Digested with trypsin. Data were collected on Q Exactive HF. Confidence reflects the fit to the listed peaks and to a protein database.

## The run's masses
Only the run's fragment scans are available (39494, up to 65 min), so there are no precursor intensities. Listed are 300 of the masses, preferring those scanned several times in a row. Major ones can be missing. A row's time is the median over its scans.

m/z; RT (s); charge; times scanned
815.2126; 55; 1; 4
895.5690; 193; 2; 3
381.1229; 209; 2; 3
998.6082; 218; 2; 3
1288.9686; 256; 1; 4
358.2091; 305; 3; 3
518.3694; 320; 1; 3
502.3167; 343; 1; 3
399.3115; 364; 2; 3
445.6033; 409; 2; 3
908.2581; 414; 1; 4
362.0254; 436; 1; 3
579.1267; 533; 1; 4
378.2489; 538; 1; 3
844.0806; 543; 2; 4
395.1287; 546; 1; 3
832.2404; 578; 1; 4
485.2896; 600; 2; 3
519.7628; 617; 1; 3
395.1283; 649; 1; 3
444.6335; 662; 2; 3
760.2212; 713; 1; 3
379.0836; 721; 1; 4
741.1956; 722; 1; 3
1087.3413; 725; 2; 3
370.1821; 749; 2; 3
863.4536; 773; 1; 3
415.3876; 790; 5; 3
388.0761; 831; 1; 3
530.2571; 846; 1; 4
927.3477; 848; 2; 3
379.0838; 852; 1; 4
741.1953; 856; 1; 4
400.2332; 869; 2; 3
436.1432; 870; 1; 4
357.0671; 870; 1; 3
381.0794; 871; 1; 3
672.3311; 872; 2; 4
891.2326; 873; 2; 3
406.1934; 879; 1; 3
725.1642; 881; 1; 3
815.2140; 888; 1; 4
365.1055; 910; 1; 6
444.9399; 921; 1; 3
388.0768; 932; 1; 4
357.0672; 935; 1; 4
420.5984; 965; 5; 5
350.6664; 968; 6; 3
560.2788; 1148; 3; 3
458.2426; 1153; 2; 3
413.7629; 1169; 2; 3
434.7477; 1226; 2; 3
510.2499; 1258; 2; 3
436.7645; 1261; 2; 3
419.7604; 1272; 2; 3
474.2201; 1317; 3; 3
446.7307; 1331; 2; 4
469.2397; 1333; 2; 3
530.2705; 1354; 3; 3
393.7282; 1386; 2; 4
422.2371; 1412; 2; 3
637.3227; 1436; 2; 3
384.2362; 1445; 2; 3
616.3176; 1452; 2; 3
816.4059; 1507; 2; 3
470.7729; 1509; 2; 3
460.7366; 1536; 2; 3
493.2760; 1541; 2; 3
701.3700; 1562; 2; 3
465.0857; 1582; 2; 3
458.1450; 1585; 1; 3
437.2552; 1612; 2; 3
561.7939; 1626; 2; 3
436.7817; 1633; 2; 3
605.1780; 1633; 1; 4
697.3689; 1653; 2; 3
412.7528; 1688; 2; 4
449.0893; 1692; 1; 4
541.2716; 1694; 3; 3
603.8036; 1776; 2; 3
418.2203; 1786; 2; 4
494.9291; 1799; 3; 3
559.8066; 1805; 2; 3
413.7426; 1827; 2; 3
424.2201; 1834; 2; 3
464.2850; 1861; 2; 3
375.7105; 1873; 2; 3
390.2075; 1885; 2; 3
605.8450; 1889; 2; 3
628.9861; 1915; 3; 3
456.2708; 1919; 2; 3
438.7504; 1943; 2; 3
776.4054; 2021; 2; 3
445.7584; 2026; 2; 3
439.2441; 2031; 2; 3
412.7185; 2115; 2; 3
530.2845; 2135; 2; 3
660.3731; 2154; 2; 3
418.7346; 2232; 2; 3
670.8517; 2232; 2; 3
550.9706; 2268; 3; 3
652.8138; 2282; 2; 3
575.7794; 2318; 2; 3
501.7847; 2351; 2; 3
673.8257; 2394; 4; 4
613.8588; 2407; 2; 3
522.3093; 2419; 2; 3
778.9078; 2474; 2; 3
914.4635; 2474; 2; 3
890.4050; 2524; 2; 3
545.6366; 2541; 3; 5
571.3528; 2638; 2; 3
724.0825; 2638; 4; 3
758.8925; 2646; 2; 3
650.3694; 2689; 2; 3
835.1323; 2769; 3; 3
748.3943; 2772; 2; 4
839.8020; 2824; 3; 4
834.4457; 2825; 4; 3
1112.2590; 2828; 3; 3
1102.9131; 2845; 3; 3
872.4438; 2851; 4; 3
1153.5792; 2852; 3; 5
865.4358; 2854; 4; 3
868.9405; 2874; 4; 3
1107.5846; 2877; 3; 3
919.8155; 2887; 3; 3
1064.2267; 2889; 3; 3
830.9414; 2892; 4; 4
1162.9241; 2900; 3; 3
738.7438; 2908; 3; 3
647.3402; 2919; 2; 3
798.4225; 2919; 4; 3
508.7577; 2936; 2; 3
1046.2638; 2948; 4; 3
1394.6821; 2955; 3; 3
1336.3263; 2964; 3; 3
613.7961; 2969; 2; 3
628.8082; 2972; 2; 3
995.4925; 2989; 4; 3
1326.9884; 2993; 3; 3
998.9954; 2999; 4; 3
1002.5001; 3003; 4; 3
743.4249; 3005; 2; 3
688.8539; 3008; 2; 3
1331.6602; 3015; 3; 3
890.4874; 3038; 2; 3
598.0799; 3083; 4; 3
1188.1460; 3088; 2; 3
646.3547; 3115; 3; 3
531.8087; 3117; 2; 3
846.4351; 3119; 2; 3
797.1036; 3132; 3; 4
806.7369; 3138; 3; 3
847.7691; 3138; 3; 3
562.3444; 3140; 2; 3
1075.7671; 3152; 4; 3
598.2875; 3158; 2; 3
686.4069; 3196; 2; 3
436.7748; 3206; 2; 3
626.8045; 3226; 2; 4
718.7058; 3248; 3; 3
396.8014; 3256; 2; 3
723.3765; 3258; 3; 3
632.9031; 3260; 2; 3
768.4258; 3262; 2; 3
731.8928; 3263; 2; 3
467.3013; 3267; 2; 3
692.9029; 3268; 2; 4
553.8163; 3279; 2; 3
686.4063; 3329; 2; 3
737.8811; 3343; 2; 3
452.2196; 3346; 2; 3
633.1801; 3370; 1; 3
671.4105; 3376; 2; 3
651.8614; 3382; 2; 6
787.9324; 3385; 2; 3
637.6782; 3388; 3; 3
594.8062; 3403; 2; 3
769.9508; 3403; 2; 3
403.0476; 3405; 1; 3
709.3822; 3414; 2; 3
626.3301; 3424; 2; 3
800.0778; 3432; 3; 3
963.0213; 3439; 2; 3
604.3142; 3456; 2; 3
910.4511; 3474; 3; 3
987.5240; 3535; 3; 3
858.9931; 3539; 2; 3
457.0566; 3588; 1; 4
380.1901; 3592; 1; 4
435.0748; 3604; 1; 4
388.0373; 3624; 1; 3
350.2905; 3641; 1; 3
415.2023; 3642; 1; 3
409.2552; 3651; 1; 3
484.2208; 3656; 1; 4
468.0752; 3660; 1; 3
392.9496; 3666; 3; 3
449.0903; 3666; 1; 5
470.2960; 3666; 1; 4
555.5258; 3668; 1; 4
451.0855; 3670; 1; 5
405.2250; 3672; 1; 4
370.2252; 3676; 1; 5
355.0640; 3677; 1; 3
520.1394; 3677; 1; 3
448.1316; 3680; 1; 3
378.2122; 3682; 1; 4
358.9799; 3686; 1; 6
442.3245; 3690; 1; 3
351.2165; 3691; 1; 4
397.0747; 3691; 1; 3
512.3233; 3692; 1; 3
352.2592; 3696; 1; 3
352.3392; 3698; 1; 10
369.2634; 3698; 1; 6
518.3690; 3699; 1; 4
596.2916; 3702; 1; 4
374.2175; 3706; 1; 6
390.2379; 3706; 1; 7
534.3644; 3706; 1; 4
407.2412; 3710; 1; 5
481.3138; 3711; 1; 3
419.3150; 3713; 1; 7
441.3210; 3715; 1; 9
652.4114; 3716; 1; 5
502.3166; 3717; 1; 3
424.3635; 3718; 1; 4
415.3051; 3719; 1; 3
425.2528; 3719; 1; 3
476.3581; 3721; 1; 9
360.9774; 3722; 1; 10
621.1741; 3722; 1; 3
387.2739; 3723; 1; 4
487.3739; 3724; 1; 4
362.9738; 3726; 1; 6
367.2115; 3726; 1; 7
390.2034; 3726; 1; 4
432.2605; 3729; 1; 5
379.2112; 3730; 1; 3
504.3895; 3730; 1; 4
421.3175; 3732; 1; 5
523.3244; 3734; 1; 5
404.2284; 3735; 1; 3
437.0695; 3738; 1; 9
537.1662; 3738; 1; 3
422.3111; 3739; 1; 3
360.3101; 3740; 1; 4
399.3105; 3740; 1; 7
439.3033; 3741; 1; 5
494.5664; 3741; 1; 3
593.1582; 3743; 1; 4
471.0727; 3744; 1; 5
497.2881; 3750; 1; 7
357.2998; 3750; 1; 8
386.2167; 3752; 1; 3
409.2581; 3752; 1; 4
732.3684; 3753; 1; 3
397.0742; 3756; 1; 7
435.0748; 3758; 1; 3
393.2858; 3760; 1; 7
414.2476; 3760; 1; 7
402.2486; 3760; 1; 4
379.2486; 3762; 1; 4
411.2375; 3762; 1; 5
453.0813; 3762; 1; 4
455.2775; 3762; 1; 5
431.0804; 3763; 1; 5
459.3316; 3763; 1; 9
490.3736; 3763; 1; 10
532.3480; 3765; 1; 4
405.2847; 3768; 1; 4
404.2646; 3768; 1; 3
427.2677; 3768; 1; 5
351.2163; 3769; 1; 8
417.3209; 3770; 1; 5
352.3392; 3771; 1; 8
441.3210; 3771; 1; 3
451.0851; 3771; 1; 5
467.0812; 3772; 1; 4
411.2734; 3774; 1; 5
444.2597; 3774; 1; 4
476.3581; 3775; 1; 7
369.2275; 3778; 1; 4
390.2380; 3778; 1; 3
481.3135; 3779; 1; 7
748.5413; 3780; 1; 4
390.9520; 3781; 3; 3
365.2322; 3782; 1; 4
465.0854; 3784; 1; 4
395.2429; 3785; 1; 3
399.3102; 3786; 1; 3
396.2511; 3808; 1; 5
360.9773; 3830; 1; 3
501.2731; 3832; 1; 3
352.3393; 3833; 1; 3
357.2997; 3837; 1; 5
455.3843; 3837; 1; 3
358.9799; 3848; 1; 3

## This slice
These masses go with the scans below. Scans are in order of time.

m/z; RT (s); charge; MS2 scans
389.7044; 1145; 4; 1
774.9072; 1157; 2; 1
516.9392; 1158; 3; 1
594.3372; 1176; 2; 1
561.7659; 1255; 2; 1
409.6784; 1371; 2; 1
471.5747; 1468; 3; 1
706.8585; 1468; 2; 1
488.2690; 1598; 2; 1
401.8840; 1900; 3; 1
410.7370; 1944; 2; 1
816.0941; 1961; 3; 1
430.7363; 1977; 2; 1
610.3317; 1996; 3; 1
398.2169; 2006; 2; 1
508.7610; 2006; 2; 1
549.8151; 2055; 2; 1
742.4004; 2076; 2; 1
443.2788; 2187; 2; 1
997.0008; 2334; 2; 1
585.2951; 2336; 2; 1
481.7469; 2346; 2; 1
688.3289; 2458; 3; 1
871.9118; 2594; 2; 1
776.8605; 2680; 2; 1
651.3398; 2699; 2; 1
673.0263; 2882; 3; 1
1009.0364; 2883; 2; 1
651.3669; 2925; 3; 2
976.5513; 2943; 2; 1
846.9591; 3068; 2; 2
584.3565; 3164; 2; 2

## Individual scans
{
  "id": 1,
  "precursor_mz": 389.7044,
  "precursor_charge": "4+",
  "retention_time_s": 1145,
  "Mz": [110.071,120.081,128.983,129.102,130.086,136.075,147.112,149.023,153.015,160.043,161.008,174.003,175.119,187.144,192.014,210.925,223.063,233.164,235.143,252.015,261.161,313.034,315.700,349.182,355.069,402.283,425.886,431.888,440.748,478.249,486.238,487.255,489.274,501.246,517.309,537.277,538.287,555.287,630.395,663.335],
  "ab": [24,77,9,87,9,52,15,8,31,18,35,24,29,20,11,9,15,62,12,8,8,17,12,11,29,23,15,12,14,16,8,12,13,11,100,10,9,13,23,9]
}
Fragment matches: none
Call: no peptide assigned

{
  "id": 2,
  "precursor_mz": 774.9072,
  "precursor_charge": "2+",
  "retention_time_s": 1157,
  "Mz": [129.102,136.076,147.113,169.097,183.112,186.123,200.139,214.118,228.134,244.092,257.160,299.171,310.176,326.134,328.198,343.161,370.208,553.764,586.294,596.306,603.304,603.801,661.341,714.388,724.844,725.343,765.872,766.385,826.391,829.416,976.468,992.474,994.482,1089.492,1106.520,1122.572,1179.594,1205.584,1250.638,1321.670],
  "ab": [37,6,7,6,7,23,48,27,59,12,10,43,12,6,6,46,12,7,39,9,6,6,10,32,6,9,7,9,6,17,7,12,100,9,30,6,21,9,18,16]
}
Fragment matches:
  147.113 y1 +K
  310.176 y2 +Y
  596.306 y5 +GTQ
  725.343 y6 +E
  826.391 y7 +T
  994.482 y9 +PA
  1122.572 y10 +K
  1179.594 y11 +G
  1250.638 y12 +A
  1321.670 y13 +A
  661.341 y13 2+
  228.134 b2 +NL
  299.171 b3 +A
  370.208 b4 +A
  129.102 y1-H2O
  976.468 y9-H2O
  200.139 a2
  766.385 p-NH3 2+
  169.097 internal PA
  186.123 internal GK
  257.160 internal AGK
  328.198 internal AAGK
  136.076 immonium Y
Call: NLAAGKPATEGTQYK 99%

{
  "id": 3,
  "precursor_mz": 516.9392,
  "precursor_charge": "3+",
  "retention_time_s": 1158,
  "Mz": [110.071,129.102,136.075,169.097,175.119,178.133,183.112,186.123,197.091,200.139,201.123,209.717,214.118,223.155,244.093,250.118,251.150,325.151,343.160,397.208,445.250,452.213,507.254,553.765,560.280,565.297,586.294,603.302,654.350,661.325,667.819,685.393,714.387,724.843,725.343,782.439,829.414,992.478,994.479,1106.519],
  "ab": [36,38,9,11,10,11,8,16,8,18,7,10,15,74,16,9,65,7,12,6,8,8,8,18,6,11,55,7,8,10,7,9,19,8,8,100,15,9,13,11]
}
Fragment matches:
  725.343 y6
  994.479 y9 +PAT
  129.102 y1-H2O
  200.139 a2
  136.075 immonium Y
Call: NLAAGKPATEGTQYK 60%

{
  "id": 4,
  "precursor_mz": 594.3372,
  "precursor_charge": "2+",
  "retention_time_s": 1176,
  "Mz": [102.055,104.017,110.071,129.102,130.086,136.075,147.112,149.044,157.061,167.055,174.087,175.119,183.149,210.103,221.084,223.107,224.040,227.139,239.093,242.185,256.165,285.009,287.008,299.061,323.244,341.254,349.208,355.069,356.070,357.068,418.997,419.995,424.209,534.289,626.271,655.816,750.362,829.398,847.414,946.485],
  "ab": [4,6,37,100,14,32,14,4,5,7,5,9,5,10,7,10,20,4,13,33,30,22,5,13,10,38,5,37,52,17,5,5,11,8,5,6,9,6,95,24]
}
Fragment matches:
  147.112 y1 +K
  534.289 y5
  750.362 y7 +SE
  847.414 y8 +P
  424.209 y8 2+
  946.485 y9 +V
  242.185 b2 +LK
  341.254 b3 +V
  129.102 y1-H2O
  130.086 y1-NH3
  829.398 y8-H2O
  323.244 b3-H2O
  102.055 immonium E
Call: LKVPSETQTGK 99%

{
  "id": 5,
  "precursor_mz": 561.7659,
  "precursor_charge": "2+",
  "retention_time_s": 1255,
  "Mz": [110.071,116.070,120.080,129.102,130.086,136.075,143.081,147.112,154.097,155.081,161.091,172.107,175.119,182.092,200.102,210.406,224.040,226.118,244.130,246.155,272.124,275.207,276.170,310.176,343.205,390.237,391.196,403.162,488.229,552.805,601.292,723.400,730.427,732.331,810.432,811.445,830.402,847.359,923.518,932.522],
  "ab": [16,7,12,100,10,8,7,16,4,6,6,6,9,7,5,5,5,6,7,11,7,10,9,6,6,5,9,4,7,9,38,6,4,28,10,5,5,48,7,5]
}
Fragment matches:
  175.119 y1 +R
  246.155 y2 +A
  601.292 y5 +PEE
  732.331 y6 +M
  847.359 y7 +D
  488.229 y8 2+ +K
  276.170 b2 +FK
  391.196 b3 +D
  120.080 immonium F
Call: FKDMPEEAR 95%

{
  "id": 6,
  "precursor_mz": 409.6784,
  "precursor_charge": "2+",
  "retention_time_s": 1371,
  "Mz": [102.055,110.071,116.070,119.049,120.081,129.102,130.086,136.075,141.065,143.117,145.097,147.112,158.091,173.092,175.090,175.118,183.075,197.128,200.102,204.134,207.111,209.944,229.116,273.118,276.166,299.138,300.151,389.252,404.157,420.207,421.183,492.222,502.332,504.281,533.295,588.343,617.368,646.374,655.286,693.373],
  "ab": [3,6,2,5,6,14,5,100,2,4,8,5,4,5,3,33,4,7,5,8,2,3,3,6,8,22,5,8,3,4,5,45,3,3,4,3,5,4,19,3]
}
Fragment matches: none
Call: unknown

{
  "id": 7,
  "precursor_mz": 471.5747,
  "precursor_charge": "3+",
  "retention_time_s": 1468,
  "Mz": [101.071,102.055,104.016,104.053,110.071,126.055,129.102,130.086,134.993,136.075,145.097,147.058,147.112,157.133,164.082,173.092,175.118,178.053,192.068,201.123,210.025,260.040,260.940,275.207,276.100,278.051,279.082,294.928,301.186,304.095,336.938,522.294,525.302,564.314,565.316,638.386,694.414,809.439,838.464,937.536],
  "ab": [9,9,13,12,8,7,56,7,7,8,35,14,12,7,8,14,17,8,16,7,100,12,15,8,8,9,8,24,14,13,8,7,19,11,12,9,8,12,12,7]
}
Fragment matches:
  147.112 y1 +K
  275.207 y2 +K
  525.302 y4 +SY
  638.386 y5 +I
  838.464 y7 +AE
  937.536 y8 +V
  173.092 b2 +TA
  129.102 y1-H2O
  130.086 y1-NH3
  145.097 a2
  102.055 immonium E
  136.075 immonium Y
Call: TAC[+71.0371]EVAEISYKK 90%

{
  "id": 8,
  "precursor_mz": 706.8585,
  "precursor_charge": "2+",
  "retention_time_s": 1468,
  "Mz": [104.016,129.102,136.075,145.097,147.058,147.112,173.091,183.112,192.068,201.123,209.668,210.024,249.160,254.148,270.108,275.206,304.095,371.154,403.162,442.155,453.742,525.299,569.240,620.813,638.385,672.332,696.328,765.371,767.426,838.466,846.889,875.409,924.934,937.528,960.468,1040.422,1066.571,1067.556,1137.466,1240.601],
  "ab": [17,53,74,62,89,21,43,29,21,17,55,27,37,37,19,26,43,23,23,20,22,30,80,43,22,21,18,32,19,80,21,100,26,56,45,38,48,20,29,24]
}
Same neutral mass as scan 7, in a different charge state and at about the same time. Recurring here: that scan's b2, y1, y2, y4, y5, y7 and y8.
Fragment matches:
  147.112 y1 +K
  275.206 y2 +K
  525.299 y4 +SY
  638.385 y5 +I
  767.426 y6 +E
  838.466 y7 +A
  937.528 y8 +V
  1066.571 y9 +E
  620.813 y10 2+ +C[+71.0371]
  173.091 b2 +TA
  129.102 y1-H2O
  145.097 a2
  403.162 internal C[+71.0371]EV
  136.075 immonium Y
Call: TAC[+71.0371]EVAEISYKK 90%

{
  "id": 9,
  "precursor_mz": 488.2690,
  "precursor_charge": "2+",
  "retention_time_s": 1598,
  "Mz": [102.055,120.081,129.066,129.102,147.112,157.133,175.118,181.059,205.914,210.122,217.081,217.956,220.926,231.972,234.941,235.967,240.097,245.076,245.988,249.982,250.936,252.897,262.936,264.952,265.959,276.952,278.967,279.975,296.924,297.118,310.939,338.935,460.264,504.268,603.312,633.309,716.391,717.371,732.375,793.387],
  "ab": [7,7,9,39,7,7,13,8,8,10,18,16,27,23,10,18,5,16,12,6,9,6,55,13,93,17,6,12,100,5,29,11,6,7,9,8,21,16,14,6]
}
Fragment matches:
  175.118 y1 +R
  603.312 y5
  716.391 y6 +L
  102.055 immonium E
Call: MKLDEIAR 90%

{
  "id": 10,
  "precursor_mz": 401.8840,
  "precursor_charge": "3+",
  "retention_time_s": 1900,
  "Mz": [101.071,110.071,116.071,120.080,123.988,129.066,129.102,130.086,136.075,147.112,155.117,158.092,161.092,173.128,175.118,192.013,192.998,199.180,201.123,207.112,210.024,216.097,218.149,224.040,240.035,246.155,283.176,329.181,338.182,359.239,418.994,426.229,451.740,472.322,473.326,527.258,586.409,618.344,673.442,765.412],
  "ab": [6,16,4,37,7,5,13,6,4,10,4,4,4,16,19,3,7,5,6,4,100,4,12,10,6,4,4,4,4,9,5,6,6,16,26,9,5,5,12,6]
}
Fragment matches:
  147.112 y1 +K
  218.149 y2 +A
  618.344 y6
  765.412 y7 +F
  451.740 y8 2+ +H
  129.102 y1-H2O
  130.086 y1-NH3
  201.123 y2-NH3
  329.181 y3-H2O
  161.092 a2
  338.182 internal SLH
  110.071 immonium H
  120.080 immonium F
Call: TSLHFASLEAK 99%

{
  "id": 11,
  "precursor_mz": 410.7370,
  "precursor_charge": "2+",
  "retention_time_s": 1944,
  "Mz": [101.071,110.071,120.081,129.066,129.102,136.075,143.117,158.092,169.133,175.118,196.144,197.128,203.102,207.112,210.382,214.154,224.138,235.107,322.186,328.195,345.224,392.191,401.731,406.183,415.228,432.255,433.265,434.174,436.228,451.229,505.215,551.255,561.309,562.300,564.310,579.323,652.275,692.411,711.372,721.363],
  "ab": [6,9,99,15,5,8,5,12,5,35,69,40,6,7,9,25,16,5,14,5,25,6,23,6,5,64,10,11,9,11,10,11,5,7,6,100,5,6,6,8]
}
Fragment matches:
  175.118 y1 +R
  345.224 y3 +GI
  432.255 y4 +S
  579.323 y5 +F
  692.411 y6 +I
  158.092 y1-NH3
  328.195 y3-NH3
  415.228 y4-NH3
  561.309 y5-H2O
  562.300 y5-NH3
  224.138 b2-H2O
  101.071 a1
  214.154 a2
  401.731 p-H2O 2+
  207.112 internal FS-CO
  235.107 internal FS
  120.081 immonium F
Call: QIFSGIR 99%

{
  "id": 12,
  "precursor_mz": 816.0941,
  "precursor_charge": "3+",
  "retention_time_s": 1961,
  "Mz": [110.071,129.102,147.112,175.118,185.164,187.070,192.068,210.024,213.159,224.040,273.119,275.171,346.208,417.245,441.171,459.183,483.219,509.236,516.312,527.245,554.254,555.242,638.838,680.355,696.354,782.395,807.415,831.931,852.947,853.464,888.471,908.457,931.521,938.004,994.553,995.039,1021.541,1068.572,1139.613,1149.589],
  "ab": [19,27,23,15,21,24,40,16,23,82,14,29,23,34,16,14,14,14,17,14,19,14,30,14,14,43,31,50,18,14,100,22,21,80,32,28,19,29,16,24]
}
Fragment matches:
  147.112 y1 +K
  275.171 y3 +GA
  346.208 y4 +A
  417.245 y5 +A
  516.312 y6 +V
  931.521 y10
  1068.572 y11 +H
  1139.613 y12 +A
  638.838 y13 2+ +H
  696.354 y14 2+ +D
  782.395 y16 2+ +TA
  831.931 y17 2+ +V
  888.471 y18 2+ +I
  938.004 y19 2+ +V
  994.553 y20 2+ +L
  187.070 b2 +AD
  459.183 b5 +GNT
  129.102 y1-H2O
  441.171 b5-H2O
  554.254 b6-H2O
  555.242 b6-NH3
  185.164 internal LV-CO
  213.159 internal LV
  273.119 internal GNT
  110.071 immonium H
Call: ADGNTLVIVTADHAHSSQIVAAGAK 99%

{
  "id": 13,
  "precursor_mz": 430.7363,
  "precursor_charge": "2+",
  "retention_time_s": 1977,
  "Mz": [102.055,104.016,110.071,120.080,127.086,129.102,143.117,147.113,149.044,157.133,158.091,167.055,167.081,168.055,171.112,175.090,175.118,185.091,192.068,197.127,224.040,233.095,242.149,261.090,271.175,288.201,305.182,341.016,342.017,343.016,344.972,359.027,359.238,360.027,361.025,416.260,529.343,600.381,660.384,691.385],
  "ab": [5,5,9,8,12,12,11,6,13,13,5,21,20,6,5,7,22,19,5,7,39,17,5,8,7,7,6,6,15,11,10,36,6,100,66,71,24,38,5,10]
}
Fragment matches:
  175.118 y1 +R
  288.201 y2 +L
  359.238 y3 +A
  416.260 y4 +G
  529.343 y5 +L
  600.381 y6 +A
  261.090 b2 +EM
  158.091 y1-NH3
  271.175 y2-NH3
  102.055 a1
  233.095 a2
  242.149 internal ALG
Call: EMALGALR 90%; EMAIGALR 10%

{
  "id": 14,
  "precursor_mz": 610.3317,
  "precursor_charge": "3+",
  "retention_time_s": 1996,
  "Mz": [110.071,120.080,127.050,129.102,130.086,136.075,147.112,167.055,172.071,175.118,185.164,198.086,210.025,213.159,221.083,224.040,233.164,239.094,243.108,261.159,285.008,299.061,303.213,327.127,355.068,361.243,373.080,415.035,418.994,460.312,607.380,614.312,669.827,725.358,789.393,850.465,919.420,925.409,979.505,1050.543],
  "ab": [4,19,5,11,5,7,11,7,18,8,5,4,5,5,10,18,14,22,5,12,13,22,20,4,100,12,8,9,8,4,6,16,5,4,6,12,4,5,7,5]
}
Fragment matches:
  175.118 y1 +R
  303.213 y2 +K
  789.393 y6
  614.312 y11 2+
  261.159 b2 +FL
  669.827 y12-H2O 2+
  233.164 a2
  243.108 internal GGQ
  110.071 immonium H
  120.080 immonium F
  136.075 immonium Y
Call: FLLVEPGGQVHAYDKR 90%

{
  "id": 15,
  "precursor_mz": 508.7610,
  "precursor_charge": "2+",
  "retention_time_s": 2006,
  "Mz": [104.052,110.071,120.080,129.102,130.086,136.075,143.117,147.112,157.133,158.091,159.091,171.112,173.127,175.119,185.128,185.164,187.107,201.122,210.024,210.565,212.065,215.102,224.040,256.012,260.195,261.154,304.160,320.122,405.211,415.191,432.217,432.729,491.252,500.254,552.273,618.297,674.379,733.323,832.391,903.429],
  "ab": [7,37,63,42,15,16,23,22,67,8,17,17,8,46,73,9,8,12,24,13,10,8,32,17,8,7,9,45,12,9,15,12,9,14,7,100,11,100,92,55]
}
Fragment matches:
  175.119 y1 +R
  304.160 y2 +E
  432.217 y3 +Q
  618.297 y4 +W
  733.323 y5 +D
  832.391 y6 +V
  903.429 y7 +A
  185.128 b2 +LA
  158.091 y1-NH3
  415.191 y3-NH3
  157.133 a2
  143.117 internal AV-CO
  171.112 internal AV
  187.107 internal VD-CO
  215.102 internal VD
  159.091 immonium W
Call: LAVDWQER 99%

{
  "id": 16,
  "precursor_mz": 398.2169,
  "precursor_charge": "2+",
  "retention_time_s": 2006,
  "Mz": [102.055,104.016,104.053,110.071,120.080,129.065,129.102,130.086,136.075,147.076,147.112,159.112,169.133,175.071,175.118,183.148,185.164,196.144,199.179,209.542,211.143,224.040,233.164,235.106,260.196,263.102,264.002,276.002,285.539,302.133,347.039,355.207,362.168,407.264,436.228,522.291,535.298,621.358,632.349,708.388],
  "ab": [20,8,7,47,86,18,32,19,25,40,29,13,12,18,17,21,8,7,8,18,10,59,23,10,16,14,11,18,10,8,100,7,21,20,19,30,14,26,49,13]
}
Fragment matches:
  147.112 y1 +K
  260.196 y2 +L
  407.264 y3 +F
  522.291 y4 +D
  621.358 y5 +V
  708.388 y6 +S
  175.071 b2 +SS
  129.102 y1-H2O
  130.086 y1-NH3
  147.076 a2
  302.133 internal SVD
  362.168 internal VDF
  120.080 immonium F
Call: SSVDFLK 99%

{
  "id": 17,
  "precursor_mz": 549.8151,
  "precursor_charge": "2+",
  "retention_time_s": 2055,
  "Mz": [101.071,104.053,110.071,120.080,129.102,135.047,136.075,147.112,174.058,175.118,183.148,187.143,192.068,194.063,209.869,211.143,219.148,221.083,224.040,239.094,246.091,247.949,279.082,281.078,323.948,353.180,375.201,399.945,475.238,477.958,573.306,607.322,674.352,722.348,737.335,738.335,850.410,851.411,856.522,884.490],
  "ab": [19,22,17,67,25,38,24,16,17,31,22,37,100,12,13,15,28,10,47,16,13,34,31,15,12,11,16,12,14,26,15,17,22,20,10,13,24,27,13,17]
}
Fragment matches:
  147.112 y1 +K
  375.201 y3 +PM
  573.306 y5 +PT
  674.352 y6 +T
  884.490 y8 +PL
  129.102 y1-H2O
  187.143 a2
  104.053 immonium M
Call: TLPLTPTPMK 99%

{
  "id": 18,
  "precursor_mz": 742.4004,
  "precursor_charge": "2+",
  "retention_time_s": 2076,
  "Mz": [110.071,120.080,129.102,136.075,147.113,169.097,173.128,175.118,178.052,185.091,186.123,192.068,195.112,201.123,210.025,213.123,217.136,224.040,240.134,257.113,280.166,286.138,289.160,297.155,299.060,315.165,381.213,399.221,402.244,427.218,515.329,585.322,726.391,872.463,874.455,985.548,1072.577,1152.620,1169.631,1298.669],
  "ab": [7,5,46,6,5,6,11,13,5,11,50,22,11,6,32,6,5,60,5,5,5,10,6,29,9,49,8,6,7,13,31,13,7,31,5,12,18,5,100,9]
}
Fragment matches:
  175.118 y1 +R
  289.160 y2 +N
  402.244 y3 +I
  515.329 y4 +L
  872.463 y7 +EPM
  985.548 y8 +I
  1072.577 y9 +S
  1169.631 y10 +P
  585.322 y10 2+
  1298.669 y11 +E
  186.123 b2 +GK
  315.165 b3 +E
  726.391 y6-NH3
  169.097 b2-NH3
  297.155 b3-H2O
  173.128 internal SI-CO
  185.091 internal PS
  201.123 internal SI
  427.218 internal EPSI
Call: GKEPSIEPMLINR 99%

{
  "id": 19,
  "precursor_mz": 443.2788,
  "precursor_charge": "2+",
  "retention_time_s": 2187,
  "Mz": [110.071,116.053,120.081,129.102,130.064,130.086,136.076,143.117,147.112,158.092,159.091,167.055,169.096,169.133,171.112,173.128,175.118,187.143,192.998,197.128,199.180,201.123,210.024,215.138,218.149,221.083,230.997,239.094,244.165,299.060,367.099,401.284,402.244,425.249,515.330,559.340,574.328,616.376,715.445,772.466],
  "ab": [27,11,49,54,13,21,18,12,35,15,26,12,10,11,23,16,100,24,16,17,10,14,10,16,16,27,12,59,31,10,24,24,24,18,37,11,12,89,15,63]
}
Fragment matches:
  175.118 y1 +R
  402.244 y3 +LN
  515.330 y4 +L
  616.376 y5 +T
  715.445 y6 +V
  772.466 y7 +G
  171.112 b2 +LG
  158.092 y1-NH3
  143.117 a2
Call: LGVTLLNR 95%; IGVTLLNR 5%

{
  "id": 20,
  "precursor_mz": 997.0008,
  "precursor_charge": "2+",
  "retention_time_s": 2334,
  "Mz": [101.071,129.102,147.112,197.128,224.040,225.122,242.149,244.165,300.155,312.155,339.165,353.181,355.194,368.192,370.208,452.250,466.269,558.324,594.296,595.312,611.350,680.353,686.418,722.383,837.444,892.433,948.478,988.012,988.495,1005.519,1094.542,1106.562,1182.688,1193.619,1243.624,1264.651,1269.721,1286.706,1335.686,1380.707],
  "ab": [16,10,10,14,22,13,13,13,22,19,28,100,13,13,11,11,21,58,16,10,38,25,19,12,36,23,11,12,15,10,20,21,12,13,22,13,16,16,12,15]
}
Fragment matches:
  147.112 y1 +K
  244.165 y2 +P
  611.350 y6
  837.444 y8 +PE
  1094.542 y10 +EQ
  1193.619 y11 +V
  1264.651 y12 +A
  1335.686 y13 +A
  300.155 b3 +GEI
  129.102 y1-H2O
  355.194 y3-NH3
  722.383 y7-H2O
  948.478 y9-NH3
  452.250 b5-H2O
  988.495 p-NH3 2+
  242.149 internal AAV
  368.192 internal PAAQ
  101.071 immonium Q
Call: GEILGGMAAVEQPEPAAQPK 90%

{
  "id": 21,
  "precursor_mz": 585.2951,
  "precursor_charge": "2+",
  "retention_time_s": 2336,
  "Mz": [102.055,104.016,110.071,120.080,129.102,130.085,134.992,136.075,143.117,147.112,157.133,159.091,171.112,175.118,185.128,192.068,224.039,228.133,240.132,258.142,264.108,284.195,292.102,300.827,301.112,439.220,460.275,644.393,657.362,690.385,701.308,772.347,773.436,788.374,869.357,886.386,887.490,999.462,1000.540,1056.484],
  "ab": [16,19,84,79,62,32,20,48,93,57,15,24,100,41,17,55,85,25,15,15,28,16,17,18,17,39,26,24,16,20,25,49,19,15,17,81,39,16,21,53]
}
Fragment matches:
  147.112 y1 +K
  439.220 y3 +YE
  701.308 y5 +DF
  772.347 y6 +A
  886.386 y7 +N
  999.462 y8 +I
  1056.484 y9 +G
  171.112 b2 +LG
  284.195 b3 +I
  129.102 y1-H2O
  130.085 y1-NH3
  258.142 y2-H2O
  869.357 y7-NH3
  143.117 a2
  228.133 internal IN
  301.112 internal NAD
  102.055 immonium E
  120.080 immonium F
  136.075 immonium Y
Call: LGINADFYEK 99%

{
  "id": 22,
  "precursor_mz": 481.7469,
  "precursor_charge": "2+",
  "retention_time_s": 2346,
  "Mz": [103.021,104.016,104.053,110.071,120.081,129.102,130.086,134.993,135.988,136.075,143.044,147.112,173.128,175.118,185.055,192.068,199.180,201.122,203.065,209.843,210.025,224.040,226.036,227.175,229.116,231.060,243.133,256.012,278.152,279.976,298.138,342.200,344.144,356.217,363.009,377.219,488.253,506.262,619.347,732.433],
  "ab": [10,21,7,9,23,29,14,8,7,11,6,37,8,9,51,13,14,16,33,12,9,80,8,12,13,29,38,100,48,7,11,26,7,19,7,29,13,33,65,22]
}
Fragment matches:
  147.112 y1 +K
  278.152 y2 +M
  377.219 y3 +V
  506.262 y4 +E
  619.347 y5 +I
  732.433 y6 +I
  231.060 b2 +DD
  344.144 b3 +I
  129.102 y1-H2O
  130.086 y1-NH3
  488.253 y4-H2O
  203.065 a2
  342.200 internal DII
  356.217 internal IIE
  104.053 immonium M
Call: DDIIEVMK 99%

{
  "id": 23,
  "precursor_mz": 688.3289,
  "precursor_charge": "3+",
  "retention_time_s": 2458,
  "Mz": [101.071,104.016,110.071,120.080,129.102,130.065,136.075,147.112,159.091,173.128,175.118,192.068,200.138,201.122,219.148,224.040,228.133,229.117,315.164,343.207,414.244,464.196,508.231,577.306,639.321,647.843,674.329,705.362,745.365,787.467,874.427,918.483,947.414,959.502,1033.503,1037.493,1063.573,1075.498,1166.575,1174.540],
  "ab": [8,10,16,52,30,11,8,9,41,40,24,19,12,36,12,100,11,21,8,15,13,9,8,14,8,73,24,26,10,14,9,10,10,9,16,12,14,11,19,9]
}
Fragment matches:
  147.112 y1 +K
  464.196 y4 +SDD
  674.329 y6 +PL
  745.365 y7 +A
  947.414 y9 +SD
  1075.498 y11 +GA
  129.102 y1-H2O
  101.071 a1
  120.080 immonium F
Call: QIVANTVDFGASDAPLSDDK 75%

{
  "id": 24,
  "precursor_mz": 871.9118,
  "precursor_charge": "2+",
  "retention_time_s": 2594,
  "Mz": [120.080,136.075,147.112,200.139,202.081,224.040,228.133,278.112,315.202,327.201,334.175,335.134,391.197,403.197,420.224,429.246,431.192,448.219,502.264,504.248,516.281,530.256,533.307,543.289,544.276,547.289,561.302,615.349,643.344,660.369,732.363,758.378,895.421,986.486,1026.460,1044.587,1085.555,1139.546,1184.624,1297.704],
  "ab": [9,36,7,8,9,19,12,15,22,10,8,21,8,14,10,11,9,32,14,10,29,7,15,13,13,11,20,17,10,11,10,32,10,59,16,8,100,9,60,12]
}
Fragment matches:
  732.363 y7
  895.421 y8 +Y
  448.219 y8 2+
  1026.460 y9 +M
  1139.546 y10 +I
  120.080 immonium F
  136.075 immonium Y
Call: QAEFQIMYGEGINSR 90%

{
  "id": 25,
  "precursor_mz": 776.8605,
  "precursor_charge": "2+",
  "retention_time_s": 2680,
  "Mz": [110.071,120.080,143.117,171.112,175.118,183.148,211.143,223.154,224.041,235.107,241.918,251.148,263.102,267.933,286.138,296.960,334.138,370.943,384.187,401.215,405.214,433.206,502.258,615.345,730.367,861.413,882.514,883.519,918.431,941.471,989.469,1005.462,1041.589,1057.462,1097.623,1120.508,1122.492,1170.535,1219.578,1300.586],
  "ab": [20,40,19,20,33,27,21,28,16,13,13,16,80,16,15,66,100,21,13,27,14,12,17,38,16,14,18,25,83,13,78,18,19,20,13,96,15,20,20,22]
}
Fragment matches:
  175.118 y1 +R
  401.215 y3 +PE
  502.258 y4 +T
  615.345 y5 +I
  730.367 y6 +D
  861.413 y7 +M
  918.431 y8 +G
  989.469 y9 +A
  1120.508 y10 +M
  1219.578 y11 +V
  263.102 b2 +FD
  334.138 b3 +A
  433.206 b4 +V
  384.187 y3-NH3
  235.107 a2
  405.214 a4
  143.117 internal AV-CO
  171.112 internal AV
  286.138 internal DAV
  120.080 immonium F
Call: FDAVMAGMDITPER 99%

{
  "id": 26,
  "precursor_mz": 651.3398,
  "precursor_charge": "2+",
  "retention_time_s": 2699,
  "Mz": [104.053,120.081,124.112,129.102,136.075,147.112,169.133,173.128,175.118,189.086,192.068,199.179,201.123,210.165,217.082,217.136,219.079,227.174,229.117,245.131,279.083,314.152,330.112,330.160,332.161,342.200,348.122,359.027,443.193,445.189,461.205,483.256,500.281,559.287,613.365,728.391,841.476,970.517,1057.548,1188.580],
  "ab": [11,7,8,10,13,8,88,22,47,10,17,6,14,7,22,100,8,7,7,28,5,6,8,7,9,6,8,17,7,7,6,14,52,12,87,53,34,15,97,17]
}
Fragment matches:
  175.118 y1 +R
  500.281 y4 +PLD
  613.365 y5 +L
  728.391 y6 +D
  841.476 y7 +I
  970.517 y8 +E
  1057.548 y9 +S
  1188.580 y10 +M
  245.131 b2 +IM
  332.161 b3 +S
  461.205 b4 +E
  483.256 y4-NH3
  314.152 b3-H2O
  443.193 b4-H2O
  217.136 a2
  189.086 internal SE-CO
  201.123 internal ID-CO
  217.082 internal SE
  219.079 internal MS
  229.117 internal ID
  330.112 internal MSE-H2O
  342.200 internal IDL
  348.122 internal MSE
  445.189 internal SEID
  104.053 immonium M
Call: IMSEIDLPLDR 65%; IMSEIDIPLDR 30%

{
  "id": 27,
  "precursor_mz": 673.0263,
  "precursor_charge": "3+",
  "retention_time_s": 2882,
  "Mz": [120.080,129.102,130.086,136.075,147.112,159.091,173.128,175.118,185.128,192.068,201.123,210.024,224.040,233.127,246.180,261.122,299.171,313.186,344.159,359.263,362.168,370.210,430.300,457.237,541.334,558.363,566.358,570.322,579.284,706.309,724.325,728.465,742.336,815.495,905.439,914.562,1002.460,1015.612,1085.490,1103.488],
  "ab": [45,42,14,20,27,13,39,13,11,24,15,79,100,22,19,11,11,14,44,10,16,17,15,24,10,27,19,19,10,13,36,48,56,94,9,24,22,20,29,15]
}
Fragment matches:
  147.112 y1 +K
  246.180 y2 +V
  359.263 y3 +L
  430.300 y4 +A
  558.363 y5 +Q
  728.465 y7 +GI
  815.495 y8 +S
  914.562 y9 +V
  1015.612 y10 +T
  742.336 b6
  1002.460 b8 +PY
  129.102 y1-H2O
  130.086 y1-NH3
  541.334 y5-NH3
  724.325 b6-H2O
  1085.490 b9-H2O
  173.128 internal TV-CO
  185.128 internal AL
  201.123 internal TV
  233.127 internal PY-CO
  261.122 internal PY
  299.171 internal GIQ
  313.186 internal IQA
  344.159 internal TPY-H2O
  362.168 internal TPY
  120.080 immonium F
  136.075 immonium Y
Call: KYDFSTPYTVSGIQALVK 99%

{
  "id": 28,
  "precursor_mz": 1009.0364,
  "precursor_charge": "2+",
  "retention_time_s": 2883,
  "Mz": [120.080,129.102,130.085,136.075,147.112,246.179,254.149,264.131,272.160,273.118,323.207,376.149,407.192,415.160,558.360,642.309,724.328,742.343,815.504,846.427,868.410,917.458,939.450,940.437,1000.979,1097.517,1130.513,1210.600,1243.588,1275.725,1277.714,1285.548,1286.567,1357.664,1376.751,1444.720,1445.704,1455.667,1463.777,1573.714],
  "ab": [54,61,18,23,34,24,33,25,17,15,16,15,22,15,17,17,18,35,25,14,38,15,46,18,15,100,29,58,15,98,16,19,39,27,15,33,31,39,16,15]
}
The same neutral mass as scan 27, in a different charge state and at about the same time. Recurring here: that scan's b6, y1, y2, y5 and y8.
Fragment matches:
  147.112 y1 +K
  246.179 y2 +V
  558.360 y5 +QAL
  815.504 y8 +SGI
  1275.725 y12
  1376.751 y13 +T
  407.192 b3 +KYD
  742.343 b6 +FST
  129.102 y1-H2O
  130.085 y1-NH3
  724.328 b6-H2O
  120.080 immonium F
  136.075 immonium Y
Call: KYDFSTPYTVSGIQALVK 90%

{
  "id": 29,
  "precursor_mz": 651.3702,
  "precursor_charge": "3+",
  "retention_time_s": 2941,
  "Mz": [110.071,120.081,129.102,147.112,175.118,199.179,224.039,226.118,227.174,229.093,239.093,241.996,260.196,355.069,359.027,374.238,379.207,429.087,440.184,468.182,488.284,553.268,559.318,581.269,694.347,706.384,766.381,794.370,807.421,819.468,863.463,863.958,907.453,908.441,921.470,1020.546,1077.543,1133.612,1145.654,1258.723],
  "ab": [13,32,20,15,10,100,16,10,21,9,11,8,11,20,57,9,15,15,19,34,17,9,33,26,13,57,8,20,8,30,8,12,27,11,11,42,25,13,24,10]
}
Fragment matches:
  147.112 y1 +K
  260.196 y2 +L
  374.238 y3 +N
  488.284 y4 +N
  559.318 y5 +A
  706.384 y6 +F
  819.468 y7 +L
  1145.654 y11
  863.463 y16 2+
  227.174 b2 +LI
  694.347 b6
  807.421 b7 +I
  921.470 b9 +GG
  1020.546 b10 +V
  1133.612 b11 +I
  129.102 y1-H2O
  199.179 a2
  229.093 internal NN
  468.182 internal TDNH
  110.071 immonium H
  120.081 immonium F
  863.958 y16 2+ M+1
Call: LITDNHIGGVILFANNLK 99%

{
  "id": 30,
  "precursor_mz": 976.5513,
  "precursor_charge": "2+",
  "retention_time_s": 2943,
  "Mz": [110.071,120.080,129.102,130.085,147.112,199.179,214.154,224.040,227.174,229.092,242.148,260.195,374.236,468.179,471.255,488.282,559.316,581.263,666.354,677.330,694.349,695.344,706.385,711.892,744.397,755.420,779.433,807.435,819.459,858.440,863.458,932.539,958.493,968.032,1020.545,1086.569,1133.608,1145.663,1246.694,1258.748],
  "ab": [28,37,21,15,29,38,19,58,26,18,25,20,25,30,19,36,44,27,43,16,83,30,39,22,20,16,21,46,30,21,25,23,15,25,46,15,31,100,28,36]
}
Same neutral mass as scan 29, in a different charge state and at about the same time. Shared peaks include that scan's y2, y3, y4, y5, y6, y7, y11 and y16 2+.
Fragment matches:
  147.112 y1 +K
  260.195 y2 +L
  374.236 y3 +N
  488.282 y4 +N
  559.316 y5 +A
  706.385 y6 +F
  819.459 y7 +L
  932.539 y8 +I
  1145.663 y11 +GGV
  1258.748 y12 +I
  755.420 y14 2+ +NH
  863.458 y16 2+ +TD
  227.174 b2 +LI
  694.349 b6
  807.435 b7 +I
  1020.545 b10 +GGV
  1133.608 b11 +I
  1246.694 b12 +L
  129.102 y1-H2O
  130.085 y1-NH3
  471.255 y4-NH3
  677.330 b6-NH3
  199.179 a2
  666.354 a6
  779.433 a7
  968.032 p-NH3 2+
  229.092 internal NN
  468.179 internal TDNH
  110.071 immonium H
  120.080 immonium F
Call: LITDNHIGGVILFANNLK 99%

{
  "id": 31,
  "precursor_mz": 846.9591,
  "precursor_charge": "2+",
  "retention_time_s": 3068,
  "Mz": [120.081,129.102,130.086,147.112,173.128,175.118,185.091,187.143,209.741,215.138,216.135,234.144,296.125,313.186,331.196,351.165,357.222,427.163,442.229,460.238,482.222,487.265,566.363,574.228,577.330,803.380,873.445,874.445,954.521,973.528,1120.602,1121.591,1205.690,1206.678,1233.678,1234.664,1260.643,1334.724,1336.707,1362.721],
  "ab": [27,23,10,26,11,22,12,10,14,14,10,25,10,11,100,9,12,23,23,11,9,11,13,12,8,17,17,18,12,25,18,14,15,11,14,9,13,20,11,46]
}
Fragment matches:
  147.112 y1 +K
  234.144 y2 +S
  331.196 y3 +P
  460.238 y4 +E
  357.222 b3 +TVR
  973.528 b8
  487.265 b8 2+
  1120.602 b9 +F
  1233.678 b10 +I
  1362.721 b11 +E
  129.102 y1-H2O
  130.086 y1-NH3
  216.135 y2-H2O
  313.186 y3-H2O
  442.229 y4-H2O
  173.128 a2
  1205.690 a10
  1334.724 a11
  185.091 internal PS
  120.081 immonium F
Call: TVRPMFLQFIEPSK 99%

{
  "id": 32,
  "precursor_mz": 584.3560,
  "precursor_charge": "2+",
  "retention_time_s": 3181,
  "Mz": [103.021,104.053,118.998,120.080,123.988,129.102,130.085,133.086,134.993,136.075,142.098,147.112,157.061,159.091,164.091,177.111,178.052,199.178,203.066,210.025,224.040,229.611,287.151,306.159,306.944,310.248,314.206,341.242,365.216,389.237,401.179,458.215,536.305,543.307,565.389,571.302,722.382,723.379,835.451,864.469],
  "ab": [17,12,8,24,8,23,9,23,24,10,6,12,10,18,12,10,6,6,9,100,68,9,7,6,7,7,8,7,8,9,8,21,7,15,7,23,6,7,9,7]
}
Fragment matches: none
Call: unassigned
Part of the spectrum fits: RGPM(+15.99)LLQDVWFLEK, charge 3, m/z 583.31; its peaks: y1 147.112, y3 389.237, b4 458.215, y4 536.305, b5 571.302, y5 722.382

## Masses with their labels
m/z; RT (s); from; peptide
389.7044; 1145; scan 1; unknown
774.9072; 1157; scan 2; NLAAGKPATEGTQYK
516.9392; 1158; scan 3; NLAAGKPATEGTQYK (uncertain)
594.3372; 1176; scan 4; LKVPSETQTGK
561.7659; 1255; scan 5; FKDMPEEAR
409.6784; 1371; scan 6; unknown
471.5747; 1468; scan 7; TAC[+71.0371]EVAEISYKK
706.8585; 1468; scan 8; TAC[+71.0371]EVAEISYKK
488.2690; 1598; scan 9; MKLDEIAR
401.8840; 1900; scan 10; TSLHFASLEAK
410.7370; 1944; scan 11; QIFSGIR
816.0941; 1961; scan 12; ADGNTLVIVTADHAHSSQIVAAGAK
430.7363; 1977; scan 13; EMALGALR
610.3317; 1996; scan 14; FLLVEPGGQVHAYDKR
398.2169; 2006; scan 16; SSVDFLK
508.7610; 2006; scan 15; LAVDWQER
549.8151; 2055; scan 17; TLPLTPTPMK
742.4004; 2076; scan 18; GKEPSIEPMLINR
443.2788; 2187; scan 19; LGVTLLNR
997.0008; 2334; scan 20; GEILGGMAAVEQPEPAAQPK
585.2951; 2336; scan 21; LGINADFYEK
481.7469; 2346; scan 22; DDIIEVMK
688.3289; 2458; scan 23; QIVANTVDFGASDAPLSDDK (uncertain)
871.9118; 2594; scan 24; QAEFQIMYGEGINSR
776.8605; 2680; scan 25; FDAVMAGMDITPER
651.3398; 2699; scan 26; IMSEIDLPLDR (I or L uncertain)
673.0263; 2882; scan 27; KYDFSTPYTVSGIQALVK
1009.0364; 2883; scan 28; KYDFSTPYTVSGIQALVK
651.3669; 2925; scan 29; LITDNHIGGVILFANNLK
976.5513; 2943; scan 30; LITDNHIGGVILFANNLK
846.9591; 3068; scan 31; TVRPMFLQFIEPSK
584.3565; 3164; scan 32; unknown